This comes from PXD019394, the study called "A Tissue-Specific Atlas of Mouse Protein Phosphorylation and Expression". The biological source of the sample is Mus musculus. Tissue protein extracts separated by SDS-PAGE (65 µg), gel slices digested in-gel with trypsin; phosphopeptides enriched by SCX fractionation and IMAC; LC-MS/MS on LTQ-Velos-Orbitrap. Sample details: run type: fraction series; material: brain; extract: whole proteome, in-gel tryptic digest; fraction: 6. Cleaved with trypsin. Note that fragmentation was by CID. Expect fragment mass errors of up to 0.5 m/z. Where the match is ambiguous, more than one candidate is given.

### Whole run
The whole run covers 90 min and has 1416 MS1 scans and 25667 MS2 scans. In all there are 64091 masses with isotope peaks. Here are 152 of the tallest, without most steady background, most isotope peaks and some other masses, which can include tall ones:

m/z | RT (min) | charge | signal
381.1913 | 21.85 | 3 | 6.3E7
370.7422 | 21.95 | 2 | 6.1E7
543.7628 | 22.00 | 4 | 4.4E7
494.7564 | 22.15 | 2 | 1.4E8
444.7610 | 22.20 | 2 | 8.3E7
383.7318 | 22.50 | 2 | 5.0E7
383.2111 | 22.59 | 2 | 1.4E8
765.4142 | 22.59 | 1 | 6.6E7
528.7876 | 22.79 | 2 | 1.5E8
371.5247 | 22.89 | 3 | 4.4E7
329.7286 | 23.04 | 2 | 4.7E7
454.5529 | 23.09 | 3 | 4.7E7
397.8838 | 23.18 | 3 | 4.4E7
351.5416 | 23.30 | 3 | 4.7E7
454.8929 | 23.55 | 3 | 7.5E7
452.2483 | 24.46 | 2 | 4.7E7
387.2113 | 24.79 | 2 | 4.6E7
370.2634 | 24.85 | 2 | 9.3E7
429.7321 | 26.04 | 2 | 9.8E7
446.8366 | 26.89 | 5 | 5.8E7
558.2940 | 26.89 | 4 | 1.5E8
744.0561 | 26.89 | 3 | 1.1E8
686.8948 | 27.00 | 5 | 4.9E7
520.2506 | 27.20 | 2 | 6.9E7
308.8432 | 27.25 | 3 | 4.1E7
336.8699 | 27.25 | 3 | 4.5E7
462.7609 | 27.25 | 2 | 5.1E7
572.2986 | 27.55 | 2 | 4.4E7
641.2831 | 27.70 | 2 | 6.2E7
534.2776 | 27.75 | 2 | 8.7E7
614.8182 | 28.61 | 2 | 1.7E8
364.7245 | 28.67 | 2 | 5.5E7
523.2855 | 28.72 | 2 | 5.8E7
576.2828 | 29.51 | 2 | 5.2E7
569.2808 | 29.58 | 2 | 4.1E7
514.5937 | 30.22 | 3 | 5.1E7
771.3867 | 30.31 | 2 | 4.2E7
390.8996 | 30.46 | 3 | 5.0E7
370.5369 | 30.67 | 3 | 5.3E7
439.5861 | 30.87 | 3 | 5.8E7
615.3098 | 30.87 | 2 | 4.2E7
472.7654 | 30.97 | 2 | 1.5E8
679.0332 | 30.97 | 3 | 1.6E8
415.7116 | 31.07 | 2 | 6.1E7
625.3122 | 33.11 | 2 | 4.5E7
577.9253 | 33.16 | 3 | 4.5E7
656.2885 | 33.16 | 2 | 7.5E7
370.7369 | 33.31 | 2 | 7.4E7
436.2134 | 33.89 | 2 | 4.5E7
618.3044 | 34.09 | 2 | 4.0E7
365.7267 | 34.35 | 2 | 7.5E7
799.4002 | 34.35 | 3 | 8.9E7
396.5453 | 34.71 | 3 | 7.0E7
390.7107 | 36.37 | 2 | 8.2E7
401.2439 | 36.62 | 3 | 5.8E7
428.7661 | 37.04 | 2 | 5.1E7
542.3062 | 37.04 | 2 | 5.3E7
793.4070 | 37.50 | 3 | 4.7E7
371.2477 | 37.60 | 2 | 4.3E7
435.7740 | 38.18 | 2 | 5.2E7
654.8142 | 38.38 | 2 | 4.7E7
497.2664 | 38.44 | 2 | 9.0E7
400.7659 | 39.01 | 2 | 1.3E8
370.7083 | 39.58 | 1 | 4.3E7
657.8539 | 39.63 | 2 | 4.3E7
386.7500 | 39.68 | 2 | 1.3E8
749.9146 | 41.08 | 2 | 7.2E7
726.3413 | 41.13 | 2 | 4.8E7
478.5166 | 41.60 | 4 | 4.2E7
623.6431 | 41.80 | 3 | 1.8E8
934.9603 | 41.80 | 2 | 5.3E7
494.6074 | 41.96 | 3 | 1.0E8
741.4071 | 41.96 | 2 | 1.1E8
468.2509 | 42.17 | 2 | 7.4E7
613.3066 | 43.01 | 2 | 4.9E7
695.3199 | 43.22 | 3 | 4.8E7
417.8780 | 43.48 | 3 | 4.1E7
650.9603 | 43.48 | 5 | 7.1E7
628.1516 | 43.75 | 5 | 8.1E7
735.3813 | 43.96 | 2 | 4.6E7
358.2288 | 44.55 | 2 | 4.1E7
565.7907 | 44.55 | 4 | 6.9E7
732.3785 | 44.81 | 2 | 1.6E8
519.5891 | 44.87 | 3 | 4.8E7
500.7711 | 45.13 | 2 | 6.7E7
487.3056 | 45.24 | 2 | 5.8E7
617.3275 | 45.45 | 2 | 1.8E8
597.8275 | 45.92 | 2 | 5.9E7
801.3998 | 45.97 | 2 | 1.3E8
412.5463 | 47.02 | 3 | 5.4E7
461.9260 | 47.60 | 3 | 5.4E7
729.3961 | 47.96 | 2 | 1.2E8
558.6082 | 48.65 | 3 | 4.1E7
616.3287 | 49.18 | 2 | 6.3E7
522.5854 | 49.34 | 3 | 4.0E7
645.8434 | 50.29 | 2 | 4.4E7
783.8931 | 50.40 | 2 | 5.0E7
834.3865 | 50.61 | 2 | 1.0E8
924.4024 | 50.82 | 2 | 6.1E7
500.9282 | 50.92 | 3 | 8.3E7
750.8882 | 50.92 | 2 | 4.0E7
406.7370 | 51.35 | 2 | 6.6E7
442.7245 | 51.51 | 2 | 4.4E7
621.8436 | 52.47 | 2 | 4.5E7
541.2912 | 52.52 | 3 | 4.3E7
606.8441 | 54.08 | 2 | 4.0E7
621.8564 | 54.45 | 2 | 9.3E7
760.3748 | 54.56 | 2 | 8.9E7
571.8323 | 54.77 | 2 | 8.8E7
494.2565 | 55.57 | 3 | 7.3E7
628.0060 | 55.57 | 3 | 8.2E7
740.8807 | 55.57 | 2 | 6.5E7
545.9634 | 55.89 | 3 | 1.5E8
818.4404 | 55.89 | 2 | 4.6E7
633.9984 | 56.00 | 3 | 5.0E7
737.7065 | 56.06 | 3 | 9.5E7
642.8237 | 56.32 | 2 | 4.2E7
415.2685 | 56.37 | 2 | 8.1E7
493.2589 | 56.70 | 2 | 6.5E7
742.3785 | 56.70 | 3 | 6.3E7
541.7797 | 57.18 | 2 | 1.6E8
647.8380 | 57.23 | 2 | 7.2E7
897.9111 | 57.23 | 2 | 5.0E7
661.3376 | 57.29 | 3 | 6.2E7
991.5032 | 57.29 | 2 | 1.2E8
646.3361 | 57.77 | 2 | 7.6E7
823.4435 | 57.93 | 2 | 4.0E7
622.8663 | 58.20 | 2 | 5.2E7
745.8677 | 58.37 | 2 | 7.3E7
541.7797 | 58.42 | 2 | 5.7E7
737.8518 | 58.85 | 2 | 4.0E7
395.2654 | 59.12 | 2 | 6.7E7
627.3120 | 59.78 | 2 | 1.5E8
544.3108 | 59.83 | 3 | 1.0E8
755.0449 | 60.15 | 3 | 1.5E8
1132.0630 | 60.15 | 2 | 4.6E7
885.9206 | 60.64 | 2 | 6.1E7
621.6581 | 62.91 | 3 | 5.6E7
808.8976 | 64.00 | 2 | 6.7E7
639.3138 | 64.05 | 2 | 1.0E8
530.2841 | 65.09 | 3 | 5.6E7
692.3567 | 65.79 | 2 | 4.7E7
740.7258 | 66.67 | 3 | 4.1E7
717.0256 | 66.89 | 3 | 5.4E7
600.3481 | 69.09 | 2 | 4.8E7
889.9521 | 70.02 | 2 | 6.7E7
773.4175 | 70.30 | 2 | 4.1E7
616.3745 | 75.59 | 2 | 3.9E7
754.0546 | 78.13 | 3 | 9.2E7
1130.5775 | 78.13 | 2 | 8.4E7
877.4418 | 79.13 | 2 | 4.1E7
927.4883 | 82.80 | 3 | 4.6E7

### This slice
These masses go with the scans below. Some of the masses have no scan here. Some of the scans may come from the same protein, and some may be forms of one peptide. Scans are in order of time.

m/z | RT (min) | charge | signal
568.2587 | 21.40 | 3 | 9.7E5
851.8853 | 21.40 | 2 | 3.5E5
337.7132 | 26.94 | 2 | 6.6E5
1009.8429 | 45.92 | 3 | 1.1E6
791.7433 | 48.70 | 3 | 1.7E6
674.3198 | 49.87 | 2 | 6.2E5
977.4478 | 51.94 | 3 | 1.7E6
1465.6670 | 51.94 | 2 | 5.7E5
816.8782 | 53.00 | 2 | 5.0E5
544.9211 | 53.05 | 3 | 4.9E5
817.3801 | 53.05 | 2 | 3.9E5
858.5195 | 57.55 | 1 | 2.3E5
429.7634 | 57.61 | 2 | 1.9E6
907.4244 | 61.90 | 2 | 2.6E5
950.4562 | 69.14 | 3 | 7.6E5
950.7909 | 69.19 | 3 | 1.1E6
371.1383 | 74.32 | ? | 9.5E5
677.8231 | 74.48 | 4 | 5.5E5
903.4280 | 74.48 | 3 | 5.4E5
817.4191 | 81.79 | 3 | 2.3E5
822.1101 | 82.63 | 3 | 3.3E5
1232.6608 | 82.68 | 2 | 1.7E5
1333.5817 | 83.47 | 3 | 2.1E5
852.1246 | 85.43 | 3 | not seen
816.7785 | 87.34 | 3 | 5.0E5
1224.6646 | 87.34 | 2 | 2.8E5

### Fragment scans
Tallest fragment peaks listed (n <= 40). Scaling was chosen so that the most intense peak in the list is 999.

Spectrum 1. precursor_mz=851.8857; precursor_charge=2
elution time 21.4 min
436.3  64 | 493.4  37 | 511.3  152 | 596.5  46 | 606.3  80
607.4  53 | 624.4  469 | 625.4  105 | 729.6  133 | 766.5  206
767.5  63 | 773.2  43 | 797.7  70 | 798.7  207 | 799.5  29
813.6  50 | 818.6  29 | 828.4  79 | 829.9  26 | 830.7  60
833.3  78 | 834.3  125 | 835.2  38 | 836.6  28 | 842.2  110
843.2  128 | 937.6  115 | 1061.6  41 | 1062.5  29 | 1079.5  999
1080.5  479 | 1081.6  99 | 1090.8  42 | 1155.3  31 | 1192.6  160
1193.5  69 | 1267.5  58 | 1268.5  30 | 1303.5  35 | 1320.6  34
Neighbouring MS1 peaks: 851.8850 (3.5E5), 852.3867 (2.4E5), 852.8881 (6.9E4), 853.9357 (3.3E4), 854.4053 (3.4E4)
Suggested sequence: TGSHQIPTDSQDSSSR
Match probability: 0.90
Lower-ranked matches: -
Protein: A-kinase anchor protein 10, mitochondrial (Akap10, O88845)
Peak annotations: y4 436.3; b5-H2O 493.4; b5 511.3; a6 596.5; b6-H2O 606.3; b6 624.4; b6 iso1 625.4; y13++ 729.6; y7 766.5; y7 iso1 767.5; prec-H2O++ 843.2; b9 937.6; y10-H2O 1061.6; y10 1079.5; y10 iso1 1080.5; y11 1192.6; y11 iso1 1193.5; b12 1267.5; b12 iso1 1268.5; y12 1320.6

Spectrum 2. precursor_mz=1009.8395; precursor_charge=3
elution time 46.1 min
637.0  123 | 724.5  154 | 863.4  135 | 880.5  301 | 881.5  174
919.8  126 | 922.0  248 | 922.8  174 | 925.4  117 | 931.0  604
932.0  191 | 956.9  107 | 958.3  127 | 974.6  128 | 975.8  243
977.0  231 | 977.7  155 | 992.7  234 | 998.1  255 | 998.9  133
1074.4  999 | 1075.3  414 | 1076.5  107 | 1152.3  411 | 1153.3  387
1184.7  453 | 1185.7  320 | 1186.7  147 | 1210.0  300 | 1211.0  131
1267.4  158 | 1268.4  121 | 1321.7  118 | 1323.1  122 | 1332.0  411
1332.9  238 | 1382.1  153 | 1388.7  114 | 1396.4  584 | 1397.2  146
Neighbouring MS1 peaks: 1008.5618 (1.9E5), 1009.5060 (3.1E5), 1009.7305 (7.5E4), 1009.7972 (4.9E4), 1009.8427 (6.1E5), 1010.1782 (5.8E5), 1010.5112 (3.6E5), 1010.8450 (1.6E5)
Suggested sequence: VHKEDDGVPVIC(+57.02)QVEHPAVTGNLQTQR via the M+1 peak
Match probability: 0.55
Lower-ranked matches: VHKEDDGVPVIC(+57.02)Q(+0.98)VEHPAVTGNLQTQR, 0.20; VHKEDDGVPVIC(+57.02)QVEHPAVTGN(+0.98)LQTQR, 0.05; other, 0.20
Protein: Cell adhesion molecule 1 (Cadm1, Q8R5M8), if the peptide is right
Peak annotations, taking the likeliest candidate: b6 724.5; b8 880.5; b8 iso1 881.5; y16++ 919.8; b16++ 922.0; y25+++ 931.0; b9 977.7; y19++ 1074.4; y21++ 1152.3; y11 1184.7; y11 iso1 1185.7; y22++ 1210.0; y23++ 1267.4; y12 1321.7; y24++ 1332.0

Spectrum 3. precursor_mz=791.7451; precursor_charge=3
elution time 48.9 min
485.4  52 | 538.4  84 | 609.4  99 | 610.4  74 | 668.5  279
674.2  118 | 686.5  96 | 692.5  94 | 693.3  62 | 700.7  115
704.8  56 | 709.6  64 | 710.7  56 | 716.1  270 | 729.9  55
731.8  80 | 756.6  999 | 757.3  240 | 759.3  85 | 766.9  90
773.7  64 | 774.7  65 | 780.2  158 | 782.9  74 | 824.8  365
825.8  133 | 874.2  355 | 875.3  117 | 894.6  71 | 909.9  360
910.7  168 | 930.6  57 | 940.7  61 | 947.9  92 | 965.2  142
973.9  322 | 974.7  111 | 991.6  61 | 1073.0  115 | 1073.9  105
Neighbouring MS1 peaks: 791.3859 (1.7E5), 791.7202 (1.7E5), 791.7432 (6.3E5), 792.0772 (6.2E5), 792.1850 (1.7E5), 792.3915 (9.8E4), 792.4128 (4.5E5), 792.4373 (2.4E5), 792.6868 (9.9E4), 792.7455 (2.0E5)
Suggested sequence: EGPSGKQGN(+0.98)IGPQGKPGPKGEAGPK
Match probability: 0.25
Lower-ranked matches: EGPSGKQ(+0.98)GNIGPQGKPGPKGEAGPK, 0.10; EGPSGKQGNIGPQGKPGPKGEAGPK via the M+1 peak, 0.10; other, 0.55
Protein: Pulmonary surfactant-associated protein D (Sftpd, P50404), if the peptide is right
Peak annotations, taking the likeliest candidate: b10++ 485.4; b6-H2O 538.4; y14++ 674.2; y7 686.5; y23+++ 729.9; y19++ 909.9; y20++ 973.9

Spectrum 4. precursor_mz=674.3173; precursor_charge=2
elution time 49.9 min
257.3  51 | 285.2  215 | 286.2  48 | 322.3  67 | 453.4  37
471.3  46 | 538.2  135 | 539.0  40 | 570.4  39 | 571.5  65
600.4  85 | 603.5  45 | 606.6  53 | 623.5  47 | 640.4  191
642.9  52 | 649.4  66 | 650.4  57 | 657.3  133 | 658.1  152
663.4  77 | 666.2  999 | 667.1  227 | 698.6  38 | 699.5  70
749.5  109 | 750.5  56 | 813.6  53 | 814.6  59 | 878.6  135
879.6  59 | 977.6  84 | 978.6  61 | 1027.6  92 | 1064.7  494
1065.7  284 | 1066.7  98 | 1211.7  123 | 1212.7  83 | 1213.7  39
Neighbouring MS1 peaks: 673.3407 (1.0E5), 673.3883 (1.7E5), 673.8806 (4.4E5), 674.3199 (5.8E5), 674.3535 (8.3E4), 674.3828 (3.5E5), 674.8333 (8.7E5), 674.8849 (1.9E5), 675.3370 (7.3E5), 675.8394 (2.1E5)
Suggested sequence: unidentified

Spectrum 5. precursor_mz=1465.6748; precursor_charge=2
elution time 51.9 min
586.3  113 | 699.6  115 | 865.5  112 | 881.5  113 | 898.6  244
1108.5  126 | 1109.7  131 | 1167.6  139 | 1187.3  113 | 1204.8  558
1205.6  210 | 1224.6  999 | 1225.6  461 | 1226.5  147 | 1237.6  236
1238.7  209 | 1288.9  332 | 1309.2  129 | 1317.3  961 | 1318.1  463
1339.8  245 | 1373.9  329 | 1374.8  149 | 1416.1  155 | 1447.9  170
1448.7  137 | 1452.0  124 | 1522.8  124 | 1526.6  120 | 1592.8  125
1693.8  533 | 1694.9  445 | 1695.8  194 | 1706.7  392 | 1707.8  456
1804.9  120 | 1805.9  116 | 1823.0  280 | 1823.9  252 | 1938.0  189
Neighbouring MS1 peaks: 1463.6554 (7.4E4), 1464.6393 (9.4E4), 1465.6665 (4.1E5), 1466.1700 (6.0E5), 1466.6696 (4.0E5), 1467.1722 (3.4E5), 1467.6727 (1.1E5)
Suggested sequence: ALLGPAPEDEDEPAADDGPGDQALGAGEPR
Match probability: 0.90
Lower-ranked matches: -
Protein: KIF-binding protein (Kifbp, Q6ZPU9)
Peak annotations: y6 586.3; y7 699.6; y9-NH3 881.5; y9 898.6; b11 1108.5; y12 1167.6; y24++ 1204.8; y13 1224.6; y13 iso1 1225.6; b12 1237.6; b12 iso1 1238.7; y26++ 1288.9; y27++ 1317.3; y14 1339.8; y28++ 1373.9; y18 1693.8; y18 iso1 1694.9; b17 1706.7; b17 iso1 1707.8; y19-H2O 1804.9; y19-H2O iso1 1805.9; y19 1823.0; y19 iso1 1823.9; y20 1938.0

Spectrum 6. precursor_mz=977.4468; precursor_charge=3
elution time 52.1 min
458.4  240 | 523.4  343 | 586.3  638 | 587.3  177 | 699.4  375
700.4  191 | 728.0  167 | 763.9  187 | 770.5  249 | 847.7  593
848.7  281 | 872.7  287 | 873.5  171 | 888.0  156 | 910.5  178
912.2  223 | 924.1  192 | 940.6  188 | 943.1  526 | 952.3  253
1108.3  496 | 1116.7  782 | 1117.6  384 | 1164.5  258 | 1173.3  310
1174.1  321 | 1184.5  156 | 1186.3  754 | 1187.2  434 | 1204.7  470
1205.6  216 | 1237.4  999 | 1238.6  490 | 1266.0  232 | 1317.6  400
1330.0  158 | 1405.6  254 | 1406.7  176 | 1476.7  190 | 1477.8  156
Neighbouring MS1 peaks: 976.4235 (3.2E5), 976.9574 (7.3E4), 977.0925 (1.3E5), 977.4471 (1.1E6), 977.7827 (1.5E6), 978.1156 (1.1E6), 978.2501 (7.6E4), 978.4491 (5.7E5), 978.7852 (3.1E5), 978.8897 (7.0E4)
The same neutral mass as scan 5, in a different charge state and at about the same time. Shared peaks include that scan's y6, y7 and y24++.
Suggested sequence: ALLGPAPEDEDEPAADDGPGDQALGAGEPR
Match probability: 0.90
Lower-ranked matches: -
Protein: KIF-binding protein (Kifbp, Q6ZPU9)
Peak annotations: y4 458.4; b6 523.4; y6 586.3; y6 iso1 587.3; y7 699.4; y7 iso1 700.4; y15++ 728.0; y8 770.5; y18++ 847.7; y19++ 912.2; b23++ 1116.7; b24++ 1173.3; y24++ 1204.7; b26++ or b12 1237.4; b27++ 1266.0; b28++ 1330.0; b14 1405.6; b14 iso1 1406.7; b15 1476.7; b15 iso1 1477.8

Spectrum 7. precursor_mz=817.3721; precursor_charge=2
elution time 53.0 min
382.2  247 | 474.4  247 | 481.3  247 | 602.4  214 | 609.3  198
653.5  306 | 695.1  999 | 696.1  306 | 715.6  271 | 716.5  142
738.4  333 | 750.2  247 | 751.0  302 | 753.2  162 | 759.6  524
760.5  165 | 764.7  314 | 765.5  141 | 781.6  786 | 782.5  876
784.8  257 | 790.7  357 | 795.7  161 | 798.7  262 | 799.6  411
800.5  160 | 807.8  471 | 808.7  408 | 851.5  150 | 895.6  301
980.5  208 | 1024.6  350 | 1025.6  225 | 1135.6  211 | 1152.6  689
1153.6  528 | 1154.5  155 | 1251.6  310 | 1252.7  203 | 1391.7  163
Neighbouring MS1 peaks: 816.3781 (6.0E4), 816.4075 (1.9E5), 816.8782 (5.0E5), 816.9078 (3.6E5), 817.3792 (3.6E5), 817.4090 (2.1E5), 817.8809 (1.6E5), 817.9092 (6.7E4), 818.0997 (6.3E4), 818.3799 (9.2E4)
Suggested sequence: DEHVQELESYIDR via the M+1 peak
Match probability: 0.90
Lower-ranked matches: -
Protein: Rab11 family-interacting protein 5 (Rab11fip5, Q8R361)
Peak annotations: b3 382.2; b4 481.3; b5 609.3; y5 653.5; y11++ 695.1; b6 738.4; y12++ 759.6; y6 782.5; prec-H2O++ 807.8; b7 851.5; y7 895.6; b8 980.5; y8 1024.6; y8 iso1 1025.6; y9-NH3 1135.6; y9 1152.6; y9 iso1 1153.6; y10 1251.6; y10 iso1 1252.7

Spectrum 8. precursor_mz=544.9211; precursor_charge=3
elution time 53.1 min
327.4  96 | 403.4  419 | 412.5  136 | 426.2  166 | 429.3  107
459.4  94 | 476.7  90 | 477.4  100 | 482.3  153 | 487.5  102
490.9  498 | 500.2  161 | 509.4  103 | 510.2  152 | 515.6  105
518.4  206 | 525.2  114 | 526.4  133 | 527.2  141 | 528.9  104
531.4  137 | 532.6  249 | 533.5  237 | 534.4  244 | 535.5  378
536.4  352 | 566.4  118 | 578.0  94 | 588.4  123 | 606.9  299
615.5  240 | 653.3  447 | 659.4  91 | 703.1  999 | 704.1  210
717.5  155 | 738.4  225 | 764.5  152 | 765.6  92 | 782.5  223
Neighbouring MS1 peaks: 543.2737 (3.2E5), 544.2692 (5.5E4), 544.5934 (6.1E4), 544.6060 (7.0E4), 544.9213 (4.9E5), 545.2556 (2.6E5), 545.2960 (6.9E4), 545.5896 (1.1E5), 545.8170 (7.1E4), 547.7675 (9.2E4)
Suggested sequence: DEHVQELESYIDR
Match probability: 0.90
Lower-ranked matches: -
Protein: Rab11 family-interacting protein 5 (Rab11fip5, Q8R361)
Peak annotations: y5++ 327.4; y3 403.4; b7++ 426.2; b8++ 490.9; b9++ 534.4; y4 566.4; y5 653.3; b6 738.4; y6 782.5

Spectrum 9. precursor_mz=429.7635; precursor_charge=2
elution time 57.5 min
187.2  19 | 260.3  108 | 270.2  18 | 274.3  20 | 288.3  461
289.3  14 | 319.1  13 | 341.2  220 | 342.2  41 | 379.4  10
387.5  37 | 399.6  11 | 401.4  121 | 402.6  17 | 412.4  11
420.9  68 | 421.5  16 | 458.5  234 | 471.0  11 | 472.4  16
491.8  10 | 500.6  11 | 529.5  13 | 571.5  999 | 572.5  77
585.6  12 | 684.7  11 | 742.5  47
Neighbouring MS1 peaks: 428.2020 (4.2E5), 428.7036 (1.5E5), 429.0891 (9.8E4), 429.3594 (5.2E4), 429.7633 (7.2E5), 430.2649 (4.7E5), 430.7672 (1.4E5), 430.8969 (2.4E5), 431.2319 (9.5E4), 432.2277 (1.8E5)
Suggested sequence: TWLALVR
Match probability: 0.90
Lower-ranked matches: -
Peak annotations: a2 260.3; y2 274.3; b2 288.3; y3 387.5; b3 401.4; b3 iso1 402.6; prec-H2O++ 420.9; y4 458.5; b4 472.4; y5 571.5; y5 iso1 572.5

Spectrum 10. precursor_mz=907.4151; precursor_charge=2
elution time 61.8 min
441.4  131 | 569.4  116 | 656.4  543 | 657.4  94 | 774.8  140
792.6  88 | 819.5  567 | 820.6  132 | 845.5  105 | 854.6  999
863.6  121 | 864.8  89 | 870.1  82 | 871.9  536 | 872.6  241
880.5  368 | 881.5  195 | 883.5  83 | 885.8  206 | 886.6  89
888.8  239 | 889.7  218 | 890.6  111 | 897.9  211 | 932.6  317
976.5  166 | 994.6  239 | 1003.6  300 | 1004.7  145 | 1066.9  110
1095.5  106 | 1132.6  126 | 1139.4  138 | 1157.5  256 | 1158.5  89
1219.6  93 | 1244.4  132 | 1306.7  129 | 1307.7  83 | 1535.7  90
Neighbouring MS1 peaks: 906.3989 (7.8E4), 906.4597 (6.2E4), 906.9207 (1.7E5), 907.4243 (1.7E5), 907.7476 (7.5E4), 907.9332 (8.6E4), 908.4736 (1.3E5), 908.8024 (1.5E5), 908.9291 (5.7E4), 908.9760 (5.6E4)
Suggested sequence: TYLESSEALYSQYMK via the M+1 peak
Match probability: 0.90
Lower-ranked matches: -
Protein: KIF-binding protein (Kifbp, Q6ZPU9)
Peak annotations: y3 441.4; y4 569.4; y5 656.4; y5 iso1 657.4; y6 819.5; y6 iso1 820.6; b8-H2O 863.6; b8 881.5; prec-H2O++ 897.9; y7 932.6; b9-H2O 976.5; b9 994.6; y8 1003.6; y8 iso1 1004.7; y9 1132.6; b10 1157.5; b10 iso1 1158.5; y10 1219.6; y11 1306.7; y11 iso1 1307.7; b13 1535.7

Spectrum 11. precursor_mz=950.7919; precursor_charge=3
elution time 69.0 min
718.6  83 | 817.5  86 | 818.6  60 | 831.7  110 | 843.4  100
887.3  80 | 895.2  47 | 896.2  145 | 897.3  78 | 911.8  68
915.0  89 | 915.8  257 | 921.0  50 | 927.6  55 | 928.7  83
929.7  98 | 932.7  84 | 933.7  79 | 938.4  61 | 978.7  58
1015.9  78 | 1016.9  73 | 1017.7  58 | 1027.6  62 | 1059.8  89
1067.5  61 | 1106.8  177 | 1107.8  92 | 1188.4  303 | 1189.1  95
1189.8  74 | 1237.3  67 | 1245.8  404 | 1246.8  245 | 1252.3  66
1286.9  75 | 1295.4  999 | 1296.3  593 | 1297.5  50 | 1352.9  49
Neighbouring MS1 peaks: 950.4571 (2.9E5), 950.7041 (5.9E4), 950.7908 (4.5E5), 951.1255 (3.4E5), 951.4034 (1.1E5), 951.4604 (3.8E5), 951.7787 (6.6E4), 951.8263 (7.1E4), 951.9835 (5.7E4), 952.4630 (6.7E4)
Suggested sequence: FIVDYC(+57.02)ETHPEAAQEIEVELELSK via the M+1 peak
Match probability: 0.75
Lower-ranked matches: FIVDYC(+57.02)ETHPEAAQ(+0.98)EIEVELELSK, 0.15
Protein: KIF-binding protein (Kifbp, Q6ZPU9)
Peak annotations, taking the likeliest candidate: y6 718.6; y7 817.5; b14++ 831.7; y15++ 843.4; b15++ 896.2; y16++ 911.8; b7 927.6; y8-H2O 928.7; y8-NH3 929.7; y9 1059.8; y19++ 1106.8; y20++ 1188.4; y21++ 1245.8; b21++ 1252.3; y22++ 1295.4

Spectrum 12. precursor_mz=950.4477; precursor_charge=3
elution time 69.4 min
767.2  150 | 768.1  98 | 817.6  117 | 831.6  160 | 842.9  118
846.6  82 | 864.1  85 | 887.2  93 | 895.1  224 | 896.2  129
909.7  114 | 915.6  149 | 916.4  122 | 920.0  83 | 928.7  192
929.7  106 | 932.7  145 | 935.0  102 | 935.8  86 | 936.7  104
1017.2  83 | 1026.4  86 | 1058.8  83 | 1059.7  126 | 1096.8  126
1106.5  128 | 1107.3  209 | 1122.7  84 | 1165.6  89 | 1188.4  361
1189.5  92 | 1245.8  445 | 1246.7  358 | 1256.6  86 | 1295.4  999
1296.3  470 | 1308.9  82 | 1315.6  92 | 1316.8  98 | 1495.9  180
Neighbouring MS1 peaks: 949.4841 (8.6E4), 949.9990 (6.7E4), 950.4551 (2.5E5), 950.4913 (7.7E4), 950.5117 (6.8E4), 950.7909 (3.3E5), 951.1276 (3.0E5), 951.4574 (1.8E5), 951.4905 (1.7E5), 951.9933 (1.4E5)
Suggested sequence: FIVDYC(+57.02)ETHPEAAQEIEVELELSK
Match probability: 0.90
Lower-ranked matches: -
Protein: KIF-binding protein (Kifbp, Q6ZPU9)
Peak annotations: y7 817.6; b14++ 831.6; y22+++ 864.1; b15-H2O++ 887.2; y8-H2O 928.7; y8-H2O iso1 929.7; b17++ 1017.2; y9 1059.7; b9 1165.6; y20++ 1188.4; y21++ 1245.8; y22++ 1295.4; b22++ 1308.9; y11 1316.8

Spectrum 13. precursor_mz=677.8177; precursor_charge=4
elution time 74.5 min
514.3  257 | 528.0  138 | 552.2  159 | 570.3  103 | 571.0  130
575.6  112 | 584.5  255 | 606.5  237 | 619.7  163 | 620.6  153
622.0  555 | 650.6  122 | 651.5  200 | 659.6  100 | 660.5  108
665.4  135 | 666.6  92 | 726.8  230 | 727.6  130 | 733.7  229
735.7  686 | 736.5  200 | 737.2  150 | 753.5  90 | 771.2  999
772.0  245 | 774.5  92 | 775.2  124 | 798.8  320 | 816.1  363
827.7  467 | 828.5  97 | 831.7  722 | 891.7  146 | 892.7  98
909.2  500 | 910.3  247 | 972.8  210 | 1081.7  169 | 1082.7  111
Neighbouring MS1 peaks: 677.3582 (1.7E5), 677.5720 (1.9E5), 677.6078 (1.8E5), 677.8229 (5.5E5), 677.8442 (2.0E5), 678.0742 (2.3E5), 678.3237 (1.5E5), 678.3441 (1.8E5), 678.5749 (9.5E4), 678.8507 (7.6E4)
Suggested sequence: VYTHNLYYLAQ(+0.98)VYQHMEMFEK
Match probability: 0.50
Lower-ranked matches: VYTHNLYYLAQVYQ(+0.98)HMEMFEK, 0.30; other, 0.20
Protein: KIF-binding protein (Kifbp, Q6ZPU9), if the peptide is right
Peak annotations, taking the likeliest candidate: b8++ 528.0; b9++ 584.5; b10++ 619.7; y9++ 622.0; y11++ 735.7; y12++ 771.2; y13++ 827.7; y14++ 909.2

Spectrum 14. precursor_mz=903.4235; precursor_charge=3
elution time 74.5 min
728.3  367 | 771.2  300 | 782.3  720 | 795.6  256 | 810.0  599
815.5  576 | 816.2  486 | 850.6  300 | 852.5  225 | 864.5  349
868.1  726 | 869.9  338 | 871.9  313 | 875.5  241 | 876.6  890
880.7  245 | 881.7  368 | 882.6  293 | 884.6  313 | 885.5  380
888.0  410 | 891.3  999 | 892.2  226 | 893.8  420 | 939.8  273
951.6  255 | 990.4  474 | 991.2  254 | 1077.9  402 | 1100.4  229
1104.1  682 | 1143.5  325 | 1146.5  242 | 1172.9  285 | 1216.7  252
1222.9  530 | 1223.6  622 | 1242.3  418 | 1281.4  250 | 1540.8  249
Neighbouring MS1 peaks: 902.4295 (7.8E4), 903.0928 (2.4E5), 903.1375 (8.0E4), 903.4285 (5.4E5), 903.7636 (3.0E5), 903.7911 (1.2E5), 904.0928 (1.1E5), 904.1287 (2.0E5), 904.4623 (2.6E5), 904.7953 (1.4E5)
Suggested sequence: VYTHN(+0.98)LYYLAQVYQHMEMFEK
Match probability: 0.60
Lower-ranked matches: VYTHNLYYLAQ(+0.98)VYQHMEMFEK, 0.20; VYTHNLYYLAQVYQHMEMFEK via the M+1 peak, 0.10
Protein: KIF-binding protein (Kifbp, Q6ZPU9)
Peak annotations, taking the likeliest candidate: y12++ 771.2; b13++ 815.5; b7-NH3 875.5; y7 951.6; y15++ 990.4; b17++ 1077.9; b18++ 1143.5; y18++ 1172.9; y19++ 1223.6; y9 1242.3; b20++ 1281.4; y12 1540.8

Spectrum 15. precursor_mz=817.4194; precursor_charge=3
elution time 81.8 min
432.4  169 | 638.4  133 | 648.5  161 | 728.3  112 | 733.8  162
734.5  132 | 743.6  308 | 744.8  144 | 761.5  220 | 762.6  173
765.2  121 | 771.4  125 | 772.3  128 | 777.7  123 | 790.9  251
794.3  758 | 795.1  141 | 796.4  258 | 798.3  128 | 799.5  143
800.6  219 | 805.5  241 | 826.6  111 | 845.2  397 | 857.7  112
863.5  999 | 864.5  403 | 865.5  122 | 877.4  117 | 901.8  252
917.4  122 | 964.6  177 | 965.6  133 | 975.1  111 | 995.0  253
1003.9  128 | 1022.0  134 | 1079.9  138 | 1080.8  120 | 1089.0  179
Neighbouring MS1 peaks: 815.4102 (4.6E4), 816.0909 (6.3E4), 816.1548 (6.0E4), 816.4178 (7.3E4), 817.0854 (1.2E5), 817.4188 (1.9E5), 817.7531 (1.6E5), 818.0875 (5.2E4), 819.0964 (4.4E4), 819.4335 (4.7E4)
Suggested sequence: SWGLGFLPQASIDLTPQTFNEK via the M+1 peak
Match probability: 0.85
Lower-ranked matches: other, 0.15
Protein: DnaJ homolog subfamily C member 10 (Dnajc10, Q9DC23)
Peak annotations: y7++ 432.4; y5 638.4; b6 648.5; b14-H2O++ 734.5; b14++ 743.6; b7 761.5; b15++ 794.3; y14++ 796.4; y15++ 845.2; y7 863.5; y7 iso1 864.5; y16++ 901.8; y8 964.6; y8 iso1 965.6; y17++ 975.1; y18++ 1003.9; y20++ 1089.0

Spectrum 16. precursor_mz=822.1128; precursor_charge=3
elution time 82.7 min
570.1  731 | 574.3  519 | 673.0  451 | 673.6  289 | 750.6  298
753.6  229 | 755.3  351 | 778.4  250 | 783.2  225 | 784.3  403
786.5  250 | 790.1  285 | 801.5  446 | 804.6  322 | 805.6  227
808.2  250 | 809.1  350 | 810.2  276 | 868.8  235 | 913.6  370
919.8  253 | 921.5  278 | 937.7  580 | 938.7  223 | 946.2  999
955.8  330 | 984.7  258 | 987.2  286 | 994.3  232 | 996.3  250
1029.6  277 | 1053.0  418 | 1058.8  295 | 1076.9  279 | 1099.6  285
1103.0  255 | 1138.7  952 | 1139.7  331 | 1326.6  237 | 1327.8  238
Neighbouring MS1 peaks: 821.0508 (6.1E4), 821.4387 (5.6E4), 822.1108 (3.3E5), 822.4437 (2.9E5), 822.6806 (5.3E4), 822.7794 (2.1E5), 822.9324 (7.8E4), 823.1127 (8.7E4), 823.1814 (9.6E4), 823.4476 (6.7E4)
Suggested sequence: IAM(+15.99)LEPLTVDLNPQYYLLVSR
Match probability: 0.90
Lower-ranked matches: -
Protein: KIF-binding protein (Kifbp, Q6ZPU9)
Peak annotations: y9++ 570.1; b5 574.3; y6 750.6; y7 913.6; y16++ 946.2; b9 984.7; b17-H2O++ 987.2; b17++ 996.3; b18++ 1053.0; b10 1099.6; y9 1138.7; y9 iso1 1139.7; b12 1326.6

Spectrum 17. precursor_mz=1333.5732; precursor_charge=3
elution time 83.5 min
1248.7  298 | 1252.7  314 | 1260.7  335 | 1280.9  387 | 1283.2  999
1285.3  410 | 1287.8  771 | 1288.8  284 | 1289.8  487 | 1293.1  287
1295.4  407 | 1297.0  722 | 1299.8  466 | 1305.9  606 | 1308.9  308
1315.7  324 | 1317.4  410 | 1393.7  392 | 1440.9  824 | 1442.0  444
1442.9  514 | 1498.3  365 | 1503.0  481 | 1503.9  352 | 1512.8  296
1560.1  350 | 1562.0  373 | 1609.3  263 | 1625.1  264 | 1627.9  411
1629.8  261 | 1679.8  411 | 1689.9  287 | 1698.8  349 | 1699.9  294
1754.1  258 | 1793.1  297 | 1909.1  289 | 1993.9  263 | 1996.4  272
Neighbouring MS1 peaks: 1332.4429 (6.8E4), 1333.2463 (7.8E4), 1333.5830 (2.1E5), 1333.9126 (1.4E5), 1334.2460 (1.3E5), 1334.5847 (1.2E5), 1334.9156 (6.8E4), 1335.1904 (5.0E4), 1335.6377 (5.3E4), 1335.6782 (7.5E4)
Suggested sequence: NEGIDLTHN(+0.98)PEFTTC(+57.02)EFYMAYADYHDLMEITEK
Match probability: 0.45
Lower-ranked matches: N(+0.98)EGIDLTHNPEFTTC(+57.02)EFYMAYADYHDLMEITEK, 0.10; other, 0.45
Protein: Lysine--tRNA ligase (Kars1, Q99MN1), if the peptide is right
Peak annotations, taking the likeliest candidate: y31+++ 1252.7; y11 1393.7; b24++ 1442.9; y24++ 1503.0; b27++ 1625.1; y13 1627.9; y14 1698.8; y14 iso1 1699.9; y29++ 1793.1

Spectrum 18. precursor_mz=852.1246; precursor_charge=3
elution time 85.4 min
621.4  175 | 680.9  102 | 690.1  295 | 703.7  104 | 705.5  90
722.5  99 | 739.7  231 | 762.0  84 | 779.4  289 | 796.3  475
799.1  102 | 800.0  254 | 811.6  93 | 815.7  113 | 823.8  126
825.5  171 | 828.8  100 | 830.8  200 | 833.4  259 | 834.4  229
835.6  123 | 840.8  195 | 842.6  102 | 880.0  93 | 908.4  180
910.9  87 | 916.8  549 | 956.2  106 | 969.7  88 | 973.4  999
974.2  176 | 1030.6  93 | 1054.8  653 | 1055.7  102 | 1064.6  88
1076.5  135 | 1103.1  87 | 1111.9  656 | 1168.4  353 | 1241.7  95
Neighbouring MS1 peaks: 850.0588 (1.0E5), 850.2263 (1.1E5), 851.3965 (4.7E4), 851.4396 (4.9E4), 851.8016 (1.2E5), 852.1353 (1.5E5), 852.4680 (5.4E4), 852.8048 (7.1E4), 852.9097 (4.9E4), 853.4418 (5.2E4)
Suggested sequence: FALNYLQ(+0.98)LLVHPNPPSVLFGADK
Match probability: 0.35
Lower-ranked matches: FALNYLQLLVHPN(+0.98)PPSVLFGADK, 0.20; FALN(+0.98)YLQLLVHPNPPSVLFGADK, 0.20; FALNYLQLLVHPNPPSVLFGADK via the M+1 peak, 0.05; other, 0.20
Protein: Symplekin (Sympk, Q80X82), if the peptide is right
Peak annotations, taking the likeliest candidate: y12++ 621.4; y13++ 690.1; b6 722.5; y14++ 739.7; y15++ 796.3; b14++ 811.6; b7-H2O 833.4; y17++ 916.8; y18++ 973.4; y10 1030.6; y19++ 1054.8; b20++ 1111.9; y21++ 1168.4; y12 1241.7

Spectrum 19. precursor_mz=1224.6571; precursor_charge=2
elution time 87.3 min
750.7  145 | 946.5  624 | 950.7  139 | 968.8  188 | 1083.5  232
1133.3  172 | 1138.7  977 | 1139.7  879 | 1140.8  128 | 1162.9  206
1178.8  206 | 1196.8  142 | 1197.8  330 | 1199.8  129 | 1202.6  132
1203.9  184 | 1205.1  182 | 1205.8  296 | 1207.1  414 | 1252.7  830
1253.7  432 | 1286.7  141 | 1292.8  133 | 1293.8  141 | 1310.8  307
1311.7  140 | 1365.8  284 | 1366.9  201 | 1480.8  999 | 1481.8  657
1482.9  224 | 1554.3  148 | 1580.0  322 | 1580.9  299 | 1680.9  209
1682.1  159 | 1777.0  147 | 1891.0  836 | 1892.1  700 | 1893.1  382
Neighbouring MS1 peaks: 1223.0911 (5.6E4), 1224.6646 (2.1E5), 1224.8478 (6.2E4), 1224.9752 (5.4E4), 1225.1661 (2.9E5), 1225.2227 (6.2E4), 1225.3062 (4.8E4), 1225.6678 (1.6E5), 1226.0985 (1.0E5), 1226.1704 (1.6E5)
Against scan 16, this peptide measures about 16.02 Da lighter. The peaks in common include that scan's y9 and y16++. Moved by the same mass: scan 16's b9 to 968.8, b10 to 1083.5, b12 to 1310.8.
Suggested sequence: IAMLEPLTVDLNPQYYLLVSR
Match probability: 0.90
Lower-ranked matches: -
Protein: KIF-binding protein (Kifbp, Q6ZPU9)
Peak annotations: y16++ 946.5; b9-H2O 950.7; b9 968.8; b10 1083.5; y9 1138.7; y9 iso1 1139.7; b11-H2O 1178.8; b11 1196.8; y10 1252.7; y10 iso1 1253.7; b12-H2O 1292.8; b12-NH3 1293.8; b12 1310.8; b12 iso1 1311.7; y11 1365.8; y11 iso1 1366.9; y12 1480.8; y12 iso1 1481.8; y13 1580.0; y13 iso1 1580.9; y14 1680.9; y14 iso1 1682.1; y15-NH3 1777.0; y16 1891.0; y16 iso1 1892.1

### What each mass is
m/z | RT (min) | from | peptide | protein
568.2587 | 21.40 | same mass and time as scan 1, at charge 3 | TGSHQIPTDSQDSSSR | Akap10
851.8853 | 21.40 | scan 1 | TGSHQIPTDSQDSSSR | Akap10
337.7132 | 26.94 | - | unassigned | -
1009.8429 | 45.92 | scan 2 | VHKEDDGVPVIC(+57.02)QVEHPAVTGNLQTQR via the M+1 peak (uncertain) | Cadm1, if the peptide is right
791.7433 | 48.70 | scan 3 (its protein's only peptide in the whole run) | EGPSGKQGN(+0.98)IGPQGKPGPKGEAGPK (only a guess) | Sftpd, if the peptide is right (rests on one peptide)
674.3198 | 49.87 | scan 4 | unassigned | -
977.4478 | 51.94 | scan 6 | ALLGPAPEDEDEPAADDGPGDQALGAGEPR | Kifbp
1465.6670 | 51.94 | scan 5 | ALLGPAPEDEDEPAADDGPGDQALGAGEPR | Kifbp
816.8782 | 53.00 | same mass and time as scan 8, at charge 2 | DEHVQELESYIDR | Rab11fip5
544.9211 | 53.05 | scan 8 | DEHVQELESYIDR | Rab11fip5
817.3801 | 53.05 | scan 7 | DEHVQELESYIDR via the M+1 peak | Rab11fip5
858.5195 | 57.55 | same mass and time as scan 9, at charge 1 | TWLALVR | -
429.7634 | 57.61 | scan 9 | TWLALVR | -
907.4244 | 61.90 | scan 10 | TYLESSEALYSQYMK via the M+1 peak | Kifbp
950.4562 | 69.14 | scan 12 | FIVDYC(+57.02)ETHPEAAQEIEVELELSK | Kifbp
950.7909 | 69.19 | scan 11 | FIVDYC(+57.02)ETHPEAAQEIEVELELSK via the M+1 peak (uncertain) | Kifbp
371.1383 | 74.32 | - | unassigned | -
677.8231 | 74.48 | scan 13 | VYTHNLYYLAQ(+0.98)VYQHMEMFEK (only a guess) | Kifbp, if the peptide is right
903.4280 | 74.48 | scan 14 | VYTHN(+0.98)LYYLAQVYQHMEMFEK (uncertain) | Kifbp
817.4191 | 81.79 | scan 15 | SWGLGFLPQASIDLTPQTFNEK via the M+1 peak | Dnajc10
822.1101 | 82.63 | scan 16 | IAM(+15.99)LEPLTVDLNPQYYLLVSR | Kifbp
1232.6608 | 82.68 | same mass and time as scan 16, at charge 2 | IAM(+15.99)LEPLTVDLNPQYYLLVSR | Kifbp
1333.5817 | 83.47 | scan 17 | NEGIDLTHN(+0.98)PEFTTC(+57.02)EFYMAYADYHDLMEITEK (only a guess) | Kars1, if the peptide is right
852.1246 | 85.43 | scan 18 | FALNYLQ(+0.98)LLVHPNPPSVLFGADK (only a guess) | Sympk, if the peptide is right
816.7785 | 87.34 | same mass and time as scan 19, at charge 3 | IAMLEPLTVDLNPQYYLLVSR | Kifbp
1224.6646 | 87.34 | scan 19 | IAMLEPLTVDLNPQYYLLVSR | Kifbp

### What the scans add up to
- Scans 5, 6, 10, 11, 12, 14, 16 and 19: 5 peptides of KIF-binding protein (Kifbp, Q6ZPU9). These scans cover residues 48-77, 156-170, 202-222, 447-467 and 574-597 of its 617 residues. Scan 13 may belong here too.